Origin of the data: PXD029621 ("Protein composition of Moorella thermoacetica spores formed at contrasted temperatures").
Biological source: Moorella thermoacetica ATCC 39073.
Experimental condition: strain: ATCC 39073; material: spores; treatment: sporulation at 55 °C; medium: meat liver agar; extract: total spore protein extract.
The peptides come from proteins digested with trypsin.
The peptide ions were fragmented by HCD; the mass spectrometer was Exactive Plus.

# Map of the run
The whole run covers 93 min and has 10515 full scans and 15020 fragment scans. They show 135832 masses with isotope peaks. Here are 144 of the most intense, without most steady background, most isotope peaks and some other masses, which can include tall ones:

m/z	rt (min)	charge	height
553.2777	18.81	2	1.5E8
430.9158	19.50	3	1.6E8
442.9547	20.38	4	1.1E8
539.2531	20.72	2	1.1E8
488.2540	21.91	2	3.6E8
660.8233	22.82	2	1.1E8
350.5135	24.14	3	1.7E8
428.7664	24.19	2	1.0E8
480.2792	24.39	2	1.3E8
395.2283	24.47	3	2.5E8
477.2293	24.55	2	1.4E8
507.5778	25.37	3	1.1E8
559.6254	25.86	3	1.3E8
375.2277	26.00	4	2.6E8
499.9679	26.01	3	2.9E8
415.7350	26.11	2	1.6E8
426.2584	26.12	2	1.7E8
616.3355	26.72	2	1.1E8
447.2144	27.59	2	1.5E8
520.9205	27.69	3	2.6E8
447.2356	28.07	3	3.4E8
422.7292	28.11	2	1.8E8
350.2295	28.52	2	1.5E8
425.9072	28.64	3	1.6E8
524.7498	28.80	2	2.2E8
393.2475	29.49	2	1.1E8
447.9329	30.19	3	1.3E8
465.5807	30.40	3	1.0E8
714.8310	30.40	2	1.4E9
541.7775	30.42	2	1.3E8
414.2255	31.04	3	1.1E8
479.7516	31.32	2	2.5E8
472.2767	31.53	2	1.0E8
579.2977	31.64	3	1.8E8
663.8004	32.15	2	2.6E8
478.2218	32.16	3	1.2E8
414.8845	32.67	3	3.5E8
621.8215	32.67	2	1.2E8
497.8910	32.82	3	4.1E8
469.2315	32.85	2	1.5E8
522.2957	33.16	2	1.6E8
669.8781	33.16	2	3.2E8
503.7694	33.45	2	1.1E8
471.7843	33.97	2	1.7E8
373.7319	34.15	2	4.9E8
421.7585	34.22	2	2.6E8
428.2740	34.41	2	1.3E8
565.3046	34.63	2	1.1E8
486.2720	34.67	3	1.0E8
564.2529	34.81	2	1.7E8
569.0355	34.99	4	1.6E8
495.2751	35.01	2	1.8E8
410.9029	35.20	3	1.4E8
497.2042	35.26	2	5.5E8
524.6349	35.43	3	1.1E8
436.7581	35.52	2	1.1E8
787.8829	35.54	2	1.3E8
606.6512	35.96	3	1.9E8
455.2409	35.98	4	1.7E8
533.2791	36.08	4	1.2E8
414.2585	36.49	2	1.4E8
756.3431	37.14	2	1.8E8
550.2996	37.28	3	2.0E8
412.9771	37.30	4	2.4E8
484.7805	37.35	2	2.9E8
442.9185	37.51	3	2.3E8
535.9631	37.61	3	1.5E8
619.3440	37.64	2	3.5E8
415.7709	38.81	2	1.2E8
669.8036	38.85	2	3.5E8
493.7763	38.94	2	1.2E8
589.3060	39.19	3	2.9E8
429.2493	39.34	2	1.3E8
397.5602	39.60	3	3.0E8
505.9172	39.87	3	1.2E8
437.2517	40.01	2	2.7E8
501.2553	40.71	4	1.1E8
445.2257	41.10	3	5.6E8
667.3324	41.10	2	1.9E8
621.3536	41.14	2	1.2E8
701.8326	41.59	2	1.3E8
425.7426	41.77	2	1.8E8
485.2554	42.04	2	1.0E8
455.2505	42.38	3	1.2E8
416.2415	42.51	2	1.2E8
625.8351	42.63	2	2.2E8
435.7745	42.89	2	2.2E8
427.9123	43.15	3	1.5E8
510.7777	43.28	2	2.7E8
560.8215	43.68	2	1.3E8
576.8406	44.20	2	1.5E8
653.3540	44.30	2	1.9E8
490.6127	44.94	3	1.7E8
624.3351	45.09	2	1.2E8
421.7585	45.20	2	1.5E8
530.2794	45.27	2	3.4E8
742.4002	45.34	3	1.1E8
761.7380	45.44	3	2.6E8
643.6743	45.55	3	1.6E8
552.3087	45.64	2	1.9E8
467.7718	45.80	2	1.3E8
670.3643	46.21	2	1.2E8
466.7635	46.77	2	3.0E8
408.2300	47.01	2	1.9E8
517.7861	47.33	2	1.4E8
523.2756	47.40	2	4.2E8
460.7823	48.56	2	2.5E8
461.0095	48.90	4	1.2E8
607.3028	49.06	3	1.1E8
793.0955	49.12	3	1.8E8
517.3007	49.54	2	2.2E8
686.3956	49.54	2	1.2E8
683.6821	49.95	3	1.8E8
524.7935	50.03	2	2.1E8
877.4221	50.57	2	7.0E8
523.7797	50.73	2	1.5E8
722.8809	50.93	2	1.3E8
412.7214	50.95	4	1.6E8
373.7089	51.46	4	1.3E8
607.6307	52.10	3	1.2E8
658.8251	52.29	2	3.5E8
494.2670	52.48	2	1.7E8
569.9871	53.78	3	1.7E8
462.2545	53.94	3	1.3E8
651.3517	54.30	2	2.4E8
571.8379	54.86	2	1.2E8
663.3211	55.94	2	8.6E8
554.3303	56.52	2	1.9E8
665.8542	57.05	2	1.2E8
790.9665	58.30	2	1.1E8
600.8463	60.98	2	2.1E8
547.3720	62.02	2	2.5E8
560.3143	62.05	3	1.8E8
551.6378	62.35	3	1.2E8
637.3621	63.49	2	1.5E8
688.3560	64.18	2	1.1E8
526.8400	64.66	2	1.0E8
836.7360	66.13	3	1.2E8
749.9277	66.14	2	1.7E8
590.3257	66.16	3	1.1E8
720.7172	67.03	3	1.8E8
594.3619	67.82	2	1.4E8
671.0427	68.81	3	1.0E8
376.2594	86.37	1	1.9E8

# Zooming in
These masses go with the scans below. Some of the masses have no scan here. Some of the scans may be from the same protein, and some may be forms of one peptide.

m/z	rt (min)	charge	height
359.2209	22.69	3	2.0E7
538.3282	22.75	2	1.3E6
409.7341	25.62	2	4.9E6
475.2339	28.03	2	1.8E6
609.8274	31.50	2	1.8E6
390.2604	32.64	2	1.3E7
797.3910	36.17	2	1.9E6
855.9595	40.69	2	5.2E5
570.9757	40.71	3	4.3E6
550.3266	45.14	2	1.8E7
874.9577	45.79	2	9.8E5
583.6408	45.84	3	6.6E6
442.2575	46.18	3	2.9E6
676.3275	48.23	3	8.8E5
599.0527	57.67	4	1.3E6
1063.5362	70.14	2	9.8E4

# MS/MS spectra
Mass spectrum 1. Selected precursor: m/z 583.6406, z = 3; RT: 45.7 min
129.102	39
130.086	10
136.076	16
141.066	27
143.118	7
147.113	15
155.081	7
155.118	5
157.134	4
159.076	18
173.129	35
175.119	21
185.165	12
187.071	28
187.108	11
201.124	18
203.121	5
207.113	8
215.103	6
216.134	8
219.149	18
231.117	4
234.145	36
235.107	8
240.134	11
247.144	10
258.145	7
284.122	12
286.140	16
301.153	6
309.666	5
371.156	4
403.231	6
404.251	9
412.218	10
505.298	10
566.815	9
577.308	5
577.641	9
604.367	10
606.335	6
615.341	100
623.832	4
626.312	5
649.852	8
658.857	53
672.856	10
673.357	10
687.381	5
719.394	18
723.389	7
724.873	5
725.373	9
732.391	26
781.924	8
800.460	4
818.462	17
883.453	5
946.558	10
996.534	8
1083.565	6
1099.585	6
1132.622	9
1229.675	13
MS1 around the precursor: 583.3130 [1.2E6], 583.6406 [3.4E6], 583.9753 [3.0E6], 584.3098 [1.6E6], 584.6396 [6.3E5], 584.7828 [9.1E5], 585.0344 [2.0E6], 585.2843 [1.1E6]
Assignment: ADVFSPGEKVDVTGISK - firm, 99%
From: Large ribosomal subunit protein uL3 (rplC, Q2RFP7)
Assignments: 147.11 = y1, 234.15 = y2, 404.25 = y4, 505.30 = y5, 604.37 = y6, 719.39 = y7, 818.46 = y8, 946.56 = y9, 1132.62 = y11, 566.82 = y11^2, 1229.68 = y12, 615.34 = y12^2, 658.86 = y13^2, 732.39 = y14^2, 781.92 = y15^2, 187.07 = b2, 286.14 = b3, 129.10 = y1-H2O, 130.09 = y1-NH3, 216.13 = y2-H2O, 800.46 = y8-H2O, 606.34 = y12-H2O^2, 649.85 = y13-H2O^2, 723.39 = y14-H2O^2, 159.08 = a2, 258.15 = a3, 577.64 = prec-H2O^3, 155.08 = PG internal, 173.13 = VT-CO internal, 187.11 = DV-CO internal, 201.12 = VT internal, 207.11 = FS-CO internal, 215.10 = DV internal, 219.15 = VF-CO internal, 235.11 = FS internal, 247.14 = VF internal, 371.16 = SPGE internal, 412.22 = PGEK internal, 626.31 = PGEKVD internal

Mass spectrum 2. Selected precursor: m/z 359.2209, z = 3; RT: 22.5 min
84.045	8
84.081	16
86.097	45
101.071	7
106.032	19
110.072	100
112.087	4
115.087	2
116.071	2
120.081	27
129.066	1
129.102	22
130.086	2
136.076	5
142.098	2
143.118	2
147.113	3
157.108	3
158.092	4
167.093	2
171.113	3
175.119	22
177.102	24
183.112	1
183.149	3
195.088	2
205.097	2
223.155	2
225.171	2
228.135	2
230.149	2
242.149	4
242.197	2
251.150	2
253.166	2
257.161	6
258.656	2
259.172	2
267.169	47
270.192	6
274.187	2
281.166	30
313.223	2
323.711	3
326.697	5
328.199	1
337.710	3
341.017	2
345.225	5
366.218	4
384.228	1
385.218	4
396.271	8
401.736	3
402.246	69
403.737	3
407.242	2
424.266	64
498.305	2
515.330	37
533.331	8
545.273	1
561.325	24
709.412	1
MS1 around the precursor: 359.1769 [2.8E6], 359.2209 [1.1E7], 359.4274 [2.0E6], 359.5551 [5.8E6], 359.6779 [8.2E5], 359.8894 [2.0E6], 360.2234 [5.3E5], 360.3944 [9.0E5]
Assignment: RLPGHLGAVR - firm, 99%
From: Large ribosomal subunit protein uL3 (rplC, Q2RFP7)
Assignments: 175.12 = y1, 274.19 = y2, 345.23 = y3, 402.25 = y4, 515.33 = y5, 326.70 = y6^2, 709.41 = y7, 403.74 = y8^2, 270.19 = b2, 424.27 = b4, 561.33 = b5, 281.17 = b5^2, 337.71 = b6^2, 366.22 = b7^2, 401.74 = b8^2, 157.11 = y1-H2O, 158.09 = y1-NH3, 257.16 = y2-NH3, 328.20 = y3-NH3, 385.22 = y4-NH3, 498.31 = y5-NH3, 253.17 = b2-NH3, 407.24 = b4-NH3, 242.20 = a2, 396.27 = a4, 533.33 = a5, 101.07 = GA-CO internal, 129.07 = GA internal, 143.12 = LG-CO internal, 167.09 = GH-CO internal, 171.11 = LG internal, 195.09 = GH internal, 223.16 = HL-CO internal, 228.14 = GAV internal, 242.15 = LGA internal, 251.15 = HL internal, 86.10 = imm L/I, 110.07 = imm H, 112.09 = imm R-NH3

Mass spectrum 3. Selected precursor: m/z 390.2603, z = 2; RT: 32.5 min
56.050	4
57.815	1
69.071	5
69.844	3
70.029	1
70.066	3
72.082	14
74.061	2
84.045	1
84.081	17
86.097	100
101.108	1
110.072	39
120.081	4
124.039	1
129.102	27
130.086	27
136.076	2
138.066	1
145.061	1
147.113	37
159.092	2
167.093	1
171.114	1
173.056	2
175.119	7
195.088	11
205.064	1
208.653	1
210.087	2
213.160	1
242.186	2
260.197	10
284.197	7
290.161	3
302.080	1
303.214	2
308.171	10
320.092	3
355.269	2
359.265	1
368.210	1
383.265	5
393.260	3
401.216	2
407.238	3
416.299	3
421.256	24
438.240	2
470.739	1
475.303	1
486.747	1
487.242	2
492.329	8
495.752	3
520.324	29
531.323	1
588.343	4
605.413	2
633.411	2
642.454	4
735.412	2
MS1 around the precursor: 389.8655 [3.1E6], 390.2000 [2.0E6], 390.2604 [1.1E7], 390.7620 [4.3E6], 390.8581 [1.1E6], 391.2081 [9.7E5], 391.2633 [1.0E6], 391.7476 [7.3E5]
Assignment: HGLLVIK - firm, 99%
From: Large ribosomal subunit protein uL3 (rplC, Q2RFP7)
Assignments: 147.11 = y1, 260.20 = y2, 359.27 = y3, 642.45 = y6, 195.09 = b2, 308.17 = b3, 421.26 = b4, 520.32 = b5, 633.41 = b6, 129.10 = y1-H2O, 130.09 = y1-NH3, 242.19 = y2-H2O, 290.16 = b3-H2O, 167.09 = a2, 393.26 = a4, 492.33 = a5, 605.41 = a6, 171.11 = GL internal, 213.16 = LV internal, 284.20 = GLL internal, 383.27 = GLLV internal, 72.08 = imm V, 84.08 = imm K-NH3, 86.10 = imm L/I, 101.11 = imm K, 110.07 = imm H

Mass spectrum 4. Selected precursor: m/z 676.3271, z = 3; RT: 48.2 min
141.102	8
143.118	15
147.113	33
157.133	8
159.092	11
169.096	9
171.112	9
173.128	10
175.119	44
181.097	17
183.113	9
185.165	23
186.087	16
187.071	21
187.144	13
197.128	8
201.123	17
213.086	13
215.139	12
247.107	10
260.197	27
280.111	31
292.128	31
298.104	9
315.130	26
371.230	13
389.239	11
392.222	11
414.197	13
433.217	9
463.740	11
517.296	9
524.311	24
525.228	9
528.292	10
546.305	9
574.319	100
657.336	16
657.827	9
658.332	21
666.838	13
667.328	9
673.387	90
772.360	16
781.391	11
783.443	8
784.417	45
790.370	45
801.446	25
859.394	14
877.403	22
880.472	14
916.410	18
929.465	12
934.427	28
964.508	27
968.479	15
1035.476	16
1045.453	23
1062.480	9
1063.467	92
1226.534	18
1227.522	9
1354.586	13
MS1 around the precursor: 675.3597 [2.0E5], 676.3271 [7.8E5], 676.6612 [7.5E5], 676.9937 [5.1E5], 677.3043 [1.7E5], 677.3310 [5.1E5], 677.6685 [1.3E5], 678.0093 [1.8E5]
Assignment: EFRLEN(+0.98)SGEYQVGQEIK - firm, 99%
From: Large ribosomal subunit protein uL3 (rplC, Q2RFP7)
Assignments: 147.11 = y1, 260.20 = y2, 389.24 = y3, 517.30 = y4, 574.32 = y5, 673.39 = y6, 801.45 = y7, 964.51 = y8, 433.22 = b3, 546.31 = b4, 790.37 = b6, 877.40 = b7, 934.43 = b8, 1063.47 = b9, 1226.53 = b10, 1354.59 = b11, 371.23 = y3-H2O, 784.42 = y7-NH3, 392.22 = y7-H2O^2, 528.29 = b4-H2O, 657.34 = b5-H2O, 772.36 = b6-H2O, 859.39 = b7-H2O, 916.41 = b8-H2O, 1045.45 = b9-H2O, 1035.48 = a9, 186.09 = GQ internal, 187.07 = GE internal, 292.13 = YQ internal, 315.13 = GQE internal, 414.20 = VGQE internal

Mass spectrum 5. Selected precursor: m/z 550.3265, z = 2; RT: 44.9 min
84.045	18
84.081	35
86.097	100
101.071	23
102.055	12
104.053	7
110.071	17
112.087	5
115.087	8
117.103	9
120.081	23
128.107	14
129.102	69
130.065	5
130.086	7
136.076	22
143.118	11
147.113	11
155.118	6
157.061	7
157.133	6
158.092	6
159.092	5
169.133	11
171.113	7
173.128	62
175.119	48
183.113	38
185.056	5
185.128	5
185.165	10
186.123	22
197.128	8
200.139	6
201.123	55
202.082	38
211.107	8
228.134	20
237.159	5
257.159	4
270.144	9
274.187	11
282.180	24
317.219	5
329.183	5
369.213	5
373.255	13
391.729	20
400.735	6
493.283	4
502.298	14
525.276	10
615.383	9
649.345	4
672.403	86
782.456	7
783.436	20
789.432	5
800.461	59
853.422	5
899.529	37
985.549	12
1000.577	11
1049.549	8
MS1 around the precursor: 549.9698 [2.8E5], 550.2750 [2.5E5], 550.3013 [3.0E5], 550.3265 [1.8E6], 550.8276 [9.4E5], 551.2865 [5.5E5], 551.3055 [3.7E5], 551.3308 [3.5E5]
Assignment: VTVQGLEVVR - firm, 99%
From: Large ribosomal subunit protein uL3 (rplC, Q2RFP7)
Assignments: 175.12 = y1, 274.19 = y2, 373.26 = y3, 502.30 = y4, 615.38 = y5, 672.40 = y6, 800.46 = y7, 400.74 = y7^2, 899.53 = y8, 1000.58 = y9, 201.12 = b2, 158.09 = y1-NH3, 257.16 = y2-NH3, 782.46 = y7-H2O, 783.44 = y7-NH3, 391.73 = y7-H2O^2, 183.11 = b2-H2O, 282.18 = b3-H2O, 173.13 = a2, 143.12 = GL-CO internal, 171.11 = GL internal, 200.14 = VQ-CO internal, 228.13 = VQ internal, 329.18 = TVQ internal, 84.05 = imm E-H2O, 86.10 = imm L/I, 101.07 = imm Q, 102.06 = imm E, 112.09 = imm R-NH3

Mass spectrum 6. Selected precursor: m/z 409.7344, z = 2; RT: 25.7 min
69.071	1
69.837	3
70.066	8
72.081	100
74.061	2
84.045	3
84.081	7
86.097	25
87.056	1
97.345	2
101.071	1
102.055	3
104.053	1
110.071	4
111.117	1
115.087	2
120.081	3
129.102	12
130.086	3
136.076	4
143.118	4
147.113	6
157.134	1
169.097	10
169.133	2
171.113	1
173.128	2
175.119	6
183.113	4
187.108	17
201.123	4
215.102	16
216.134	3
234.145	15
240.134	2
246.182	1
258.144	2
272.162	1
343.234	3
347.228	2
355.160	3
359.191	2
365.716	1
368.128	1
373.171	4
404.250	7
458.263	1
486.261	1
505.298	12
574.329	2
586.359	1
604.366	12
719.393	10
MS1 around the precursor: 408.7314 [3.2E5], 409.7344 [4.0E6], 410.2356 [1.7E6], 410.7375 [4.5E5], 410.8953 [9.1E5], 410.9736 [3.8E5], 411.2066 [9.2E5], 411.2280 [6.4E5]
Compared with scan 1, this peptide measures about 930.45 Da lighter. The peaks in common include scan 1's y1, y2, y4, y5, y6 and y7.
Assignment: VDVTGISK - firm, 99%
From: Large ribosomal subunit protein uL3 (rplC, Q2RFP7)
Assignments: 147.11 = y1, 234.15 = y2, 347.23 = y3, 404.25 = y4, 505.30 = y5, 604.37 = y6, 719.39 = y7, 215.10 = b2, 129.10 = y1-H2O, 130.09 = y1-NH3, 216.13 = y2-H2O, 586.36 = y6-H2O, 187.11 = a2, 143.12 = GI-CO internal, 171.11 = GI internal, 173.13 = VT-CO internal, 183.11 = VT-H2O internal, 201.12 = VT internal, 240.13 = VTG-H2O internal, 258.14 = VTG internal, 272.16 = TGI internal, 359.19 = TGIS internal, 373.17 = DVTG internal, 72.08 = imm V, 74.06 = imm T, 84.08 = imm K-NH3, 86.10 = imm L/I

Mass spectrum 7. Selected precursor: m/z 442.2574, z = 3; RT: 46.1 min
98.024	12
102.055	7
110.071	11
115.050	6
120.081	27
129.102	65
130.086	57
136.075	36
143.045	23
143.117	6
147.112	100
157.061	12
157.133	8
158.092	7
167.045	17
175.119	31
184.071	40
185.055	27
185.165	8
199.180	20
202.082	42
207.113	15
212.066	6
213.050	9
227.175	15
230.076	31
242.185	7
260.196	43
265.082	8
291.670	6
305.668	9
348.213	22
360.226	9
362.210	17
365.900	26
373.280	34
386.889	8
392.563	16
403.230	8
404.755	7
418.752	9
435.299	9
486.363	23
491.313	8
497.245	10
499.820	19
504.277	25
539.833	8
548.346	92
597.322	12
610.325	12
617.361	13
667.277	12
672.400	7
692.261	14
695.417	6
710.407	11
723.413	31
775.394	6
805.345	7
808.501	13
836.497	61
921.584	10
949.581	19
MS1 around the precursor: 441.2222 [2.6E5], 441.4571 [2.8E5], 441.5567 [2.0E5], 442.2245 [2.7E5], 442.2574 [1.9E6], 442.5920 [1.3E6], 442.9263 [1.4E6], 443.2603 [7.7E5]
Assignment: NDPERNLLLIK - firm, 99%
From: Large ribosomal subunit protein uL3 (rplC, Q2RFP7)
Assignments: 147.11 = y1, 260.20 = y2, 373.28 = y3, 486.36 = y4, 435.30 = y7^2, 499.82 = y8^2, 548.35 = y9^2, 365.90 = y9^3, 230.08 = b2, 129.10 = y1-H2O, 130.09 = y1-NH3, 242.19 = y2-H2O, 539.83 = y9-NH3^2, 212.07 = b2-H2O, 213.05 = b2-NH3, 202.08 = a2, 497.25 = PERN internal, 610.33 = PERNL internal, 723.41 = PERNLL internal, 102.06 = imm E

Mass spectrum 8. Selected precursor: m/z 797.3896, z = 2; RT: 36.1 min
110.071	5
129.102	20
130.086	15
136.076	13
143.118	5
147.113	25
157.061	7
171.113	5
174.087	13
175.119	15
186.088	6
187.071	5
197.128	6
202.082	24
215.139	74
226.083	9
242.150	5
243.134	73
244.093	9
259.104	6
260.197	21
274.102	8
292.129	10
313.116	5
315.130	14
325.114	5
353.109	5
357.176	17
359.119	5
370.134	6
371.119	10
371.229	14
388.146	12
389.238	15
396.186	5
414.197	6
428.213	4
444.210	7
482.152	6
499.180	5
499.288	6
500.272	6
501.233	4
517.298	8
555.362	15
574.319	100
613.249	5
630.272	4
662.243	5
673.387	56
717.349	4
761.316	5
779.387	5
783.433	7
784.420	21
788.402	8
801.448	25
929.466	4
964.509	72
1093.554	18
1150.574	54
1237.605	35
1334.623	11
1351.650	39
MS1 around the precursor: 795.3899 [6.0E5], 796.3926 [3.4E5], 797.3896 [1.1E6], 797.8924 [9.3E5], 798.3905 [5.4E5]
Relative to scan 4, this peptide measures about 433.19 Da lighter. The peaks in common include that scan's y1, y2, y3, y4, y5, y6, y7 and y8. Moved by the same mass: scan 4's b6 to 357.18 (b3 here), b7 to 444.21 (b4 here), b8 to 501.23 (b5 here), b9 to 630.27 (b6 here).
Assignment: LENSGEYQVGQEIK - firm, 99%
From: Large ribosomal subunit protein uL3 (rplC, Q2RFP7)
Assignments: 147.11 = y1, 260.20 = y2, 389.24 = y3, 517.30 = y4, 574.32 = y5, 673.39 = y6, 801.45 = y7, 964.51 = y8, 1093.55 = y9, 1150.57 = y10, 1237.61 = y11, 1351.65 = y12, 243.13 = b2, 357.18 = b3, 444.21 = b4, 501.23 = b5, 630.27 = b6, 129.10 = y1-H2O, 130.09 = y1-NH3, 371.23 = y3-H2O, 499.29 = y4-H2O, 500.27 = y4-NH3, 783.43 = y7-H2O, 784.42 = y7-NH3, 1334.62 = y12-NH3, 613.25 = b6-NH3, 215.14 = a2, 174.09 = NS-CO internal, 186.09 = GQ internal, 187.07 = GE internal, 202.08 = NS internal, 226.08 = EN-H2O internal, 244.09 = EN internal, 259.10 = NSG internal, 274.10 = SGE internal, 292.13 = YQ internal, 315.13 = GQE internal, 388.15 = ENSG internal, 414.20 = VGQE internal, 428.21 = GQEI internal, 136.08 = imm Y

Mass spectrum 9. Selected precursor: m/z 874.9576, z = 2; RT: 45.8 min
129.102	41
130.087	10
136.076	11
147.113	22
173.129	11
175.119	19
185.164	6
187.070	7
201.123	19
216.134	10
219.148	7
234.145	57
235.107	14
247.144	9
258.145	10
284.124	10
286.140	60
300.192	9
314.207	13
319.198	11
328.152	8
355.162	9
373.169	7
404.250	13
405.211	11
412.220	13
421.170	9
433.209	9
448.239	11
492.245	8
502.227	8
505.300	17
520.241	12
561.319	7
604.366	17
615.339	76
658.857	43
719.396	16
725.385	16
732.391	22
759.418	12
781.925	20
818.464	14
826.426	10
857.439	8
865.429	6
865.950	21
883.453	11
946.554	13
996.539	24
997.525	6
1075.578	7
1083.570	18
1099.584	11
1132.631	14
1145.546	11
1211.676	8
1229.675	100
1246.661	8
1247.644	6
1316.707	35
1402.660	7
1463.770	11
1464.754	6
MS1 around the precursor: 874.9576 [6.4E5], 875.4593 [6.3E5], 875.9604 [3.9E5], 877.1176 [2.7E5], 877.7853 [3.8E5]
The same neutral mass as scan 1, in a different charge state and at about the same time. Recurring here: scan 1's y8, y9, y11, y12, y12^2, y13^2, y14^2 and y15^2.
Assignment: ADVFSPGEKVDVTGISK - firm, 99%
From: Large ribosomal subunit protein uL3 (rplC, Q2RFP7)
Assignments: 147.11 = y1, 234.15 = y2, 404.25 = y4, 505.30 = y5, 604.37 = y6, 719.40 = y7, 818.46 = y8, 946.55 = y9, 1132.63 = y11, 1229.68 = y12, 615.34 = y12^2, 1316.71 = y13, 658.86 = y13^2, 1463.77 = y14, 732.39 = y14^2, 781.93 = y15^2, 187.07 = b2, 286.14 = b3, 433.21 = b4, 520.24 = b5, 1145.55 = b11, 129.10 = y1-H2O, 130.09 = y1-NH3, 216.13 = y2-H2O, 1211.68 = y12-H2O, 502.23 = b5-H2O, 258.15 = a3, 405.21 = a4, 492.25 = a5, 865.95 = prec-H2O^2, 173.13 = VT-CO internal, 201.12 = VT internal, 219.15 = VF-CO internal, 235.11 = FS internal, 247.14 = VF internal, 284.12 = PGE internal, 373.17 = DVTG internal, 412.22 = PGEK internal

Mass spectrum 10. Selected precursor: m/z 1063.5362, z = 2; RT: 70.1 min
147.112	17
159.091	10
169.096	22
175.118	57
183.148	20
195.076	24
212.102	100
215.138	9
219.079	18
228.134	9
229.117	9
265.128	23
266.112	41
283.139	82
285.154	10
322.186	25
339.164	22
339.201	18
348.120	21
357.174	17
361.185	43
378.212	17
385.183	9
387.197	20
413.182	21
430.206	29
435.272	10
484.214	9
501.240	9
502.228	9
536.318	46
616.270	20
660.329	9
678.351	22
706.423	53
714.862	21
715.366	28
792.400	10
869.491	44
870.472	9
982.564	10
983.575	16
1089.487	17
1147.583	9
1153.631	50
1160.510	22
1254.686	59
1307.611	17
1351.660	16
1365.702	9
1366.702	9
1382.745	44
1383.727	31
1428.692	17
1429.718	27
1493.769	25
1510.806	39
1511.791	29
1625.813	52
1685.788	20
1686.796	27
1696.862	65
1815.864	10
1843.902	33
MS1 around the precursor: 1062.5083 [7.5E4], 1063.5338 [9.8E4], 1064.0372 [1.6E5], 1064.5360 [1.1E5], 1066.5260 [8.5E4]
Assignment: NPAFADQQTGNLYGITIFR - firm, 99%
From: Transporter, UIT6 family (Moth_0569, Q2RKZ0)
Assignments: 175.12 = y1, 322.19 = y2, 435.27 = y3, 536.32 = y4, 706.42 = y6, 869.49 = y7, 982.56 = y8, 1153.63 = y10, 1254.69 = y11, 1382.75 = y12, 1510.81 = y13, 1625.81 = y14, 1696.86 = y15, 1843.90 = y16, 212.10 = b2, 283.14 = b3, 430.21 = b4, 501.24 = b5, 616.27 = b6, 1365.70 = y12-NH3, 1493.77 = y13-NH3, 195.08 = b2-NH3, 265.13 = b3-H2O, 266.11 = b3-NH3, 413.18 = b4-NH3, 484.21 = b5-NH3, 169.10 = PA internal, 215.14 = IT internal, 228.13 = NL internal, 285.15 = GNL internal, 502.23 = PAFAD internal, 1366.70 = y12-NH3+i

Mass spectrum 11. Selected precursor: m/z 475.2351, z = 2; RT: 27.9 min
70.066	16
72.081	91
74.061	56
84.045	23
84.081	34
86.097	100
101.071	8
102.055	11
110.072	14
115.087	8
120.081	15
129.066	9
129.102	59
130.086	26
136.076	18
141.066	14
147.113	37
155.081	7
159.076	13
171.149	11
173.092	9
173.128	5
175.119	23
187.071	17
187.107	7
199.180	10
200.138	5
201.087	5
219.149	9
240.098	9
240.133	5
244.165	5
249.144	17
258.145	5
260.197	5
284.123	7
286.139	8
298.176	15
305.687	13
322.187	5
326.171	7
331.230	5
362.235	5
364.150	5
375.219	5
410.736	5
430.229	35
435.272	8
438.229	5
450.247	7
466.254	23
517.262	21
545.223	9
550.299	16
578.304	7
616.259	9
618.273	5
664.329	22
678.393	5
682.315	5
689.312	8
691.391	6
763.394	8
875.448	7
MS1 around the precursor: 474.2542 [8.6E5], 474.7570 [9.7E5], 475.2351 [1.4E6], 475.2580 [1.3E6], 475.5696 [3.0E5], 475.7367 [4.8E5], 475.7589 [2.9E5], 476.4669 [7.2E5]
Compared with scan 1, the neutral mass is about 799.44 Da lighter. Shared peaks include that scan's b2, b3 and y1. Moved by the same mass: that scan's y12 to 430.23 (y4 here).
Assignment: ADVFSPGEK - firm, 99%
From: Large ribosomal subunit protein uL3 (rplC, Q2RFP7)
Assignments: 147.11 = y1, 430.23 = y4, 517.26 = y5, 664.33 = y6, 763.39 = y7, 187.07 = b2, 286.14 = b3, 129.10 = y1-H2O, 130.09 = y1-NH3, 159.08 = a2, 258.15 = a3, 284.12 = PGE internal, 70.07 = imm P, 72.08 = imm V, 84.05 = imm E-H2O, 84.08 = imm K-NH3, 102.06 = imm E, 120.08 = imm F

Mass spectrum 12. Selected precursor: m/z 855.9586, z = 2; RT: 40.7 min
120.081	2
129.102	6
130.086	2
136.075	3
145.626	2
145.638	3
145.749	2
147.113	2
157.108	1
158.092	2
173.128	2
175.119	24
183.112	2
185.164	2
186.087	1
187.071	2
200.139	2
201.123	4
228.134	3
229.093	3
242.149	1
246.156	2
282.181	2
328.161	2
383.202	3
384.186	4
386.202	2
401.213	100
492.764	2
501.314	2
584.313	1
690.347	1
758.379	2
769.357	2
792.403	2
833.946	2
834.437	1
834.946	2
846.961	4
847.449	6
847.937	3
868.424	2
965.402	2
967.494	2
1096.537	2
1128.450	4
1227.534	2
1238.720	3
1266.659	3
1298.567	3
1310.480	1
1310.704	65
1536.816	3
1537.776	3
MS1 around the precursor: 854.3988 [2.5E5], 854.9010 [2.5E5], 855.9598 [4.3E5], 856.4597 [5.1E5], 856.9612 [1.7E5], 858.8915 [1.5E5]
Assignment: VTVQGLEVVRNDPER - good, 90%
From: Large ribosomal subunit protein uL3 (rplC, Q2RFP7)
Assignments: 175.12 = y1, 401.21 = y3, 492.76 = y8^2, 201.12 = b2, 1310.70 = b12, 157.11 = y1-H2O, 158.09 = y1-NH3, 383.20 = y3-H2O, 384.19 = y3-NH3, 769.36 = y6-NH3, 868.42 = y7-NH3, 967.49 = y8-NH3, 1096.54 = y9-NH3, 183.11 = b2-H2O, 282.18 = b3-H2O, 173.13 = a2, 846.96 = prec-H2O^2, 847.45 = prec-NH3^2, 186.09 = QG internal, 200.14 = VQ-CO internal, 228.13 = VQ internal, 386.20 = TVQG internal

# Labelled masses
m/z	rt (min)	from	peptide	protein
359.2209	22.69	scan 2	RLPGHLGAVR	rplC
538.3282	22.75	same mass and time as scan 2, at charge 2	RLPGHLGAVR	rplC
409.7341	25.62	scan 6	VDVTGISK	rplC
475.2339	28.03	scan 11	ADVFSPGEK	rplC
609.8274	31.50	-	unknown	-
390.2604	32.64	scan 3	HGLLVIK	rplC
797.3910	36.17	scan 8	LENSGEYQVGQEIK	rplC
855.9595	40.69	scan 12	VTVQGLEVVRNDPER	rplC
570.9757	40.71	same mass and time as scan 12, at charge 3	VTVQGLEVVRNDPER	rplC
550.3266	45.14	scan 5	VTVQGLEVVR	rplC
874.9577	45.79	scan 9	ADVFSPGEKVDVTGISK	rplC
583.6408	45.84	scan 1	ADVFSPGEKVDVTGISK	rplC
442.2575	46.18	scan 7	NDPERNLLLIK	rplC
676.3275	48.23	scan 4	EFRLEN(+0.98)SGEYQVGQEIK	rplC
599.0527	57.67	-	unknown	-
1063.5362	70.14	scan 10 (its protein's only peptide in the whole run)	NPAFADQQTGNLYGITIFR	Transporter, UIT6 family (Q2RKZ0) (rests on one peptide)

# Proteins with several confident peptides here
- Scans 1, 2, 3, 4, 5, 6, 7, 8, 9, 11 and 12: 10 peptides of Large ribosomal subunit protein uL3 (rplC, Q2RFP7). These scans cover residues 82-115, 159-189 and 197-203 of its 209 residues.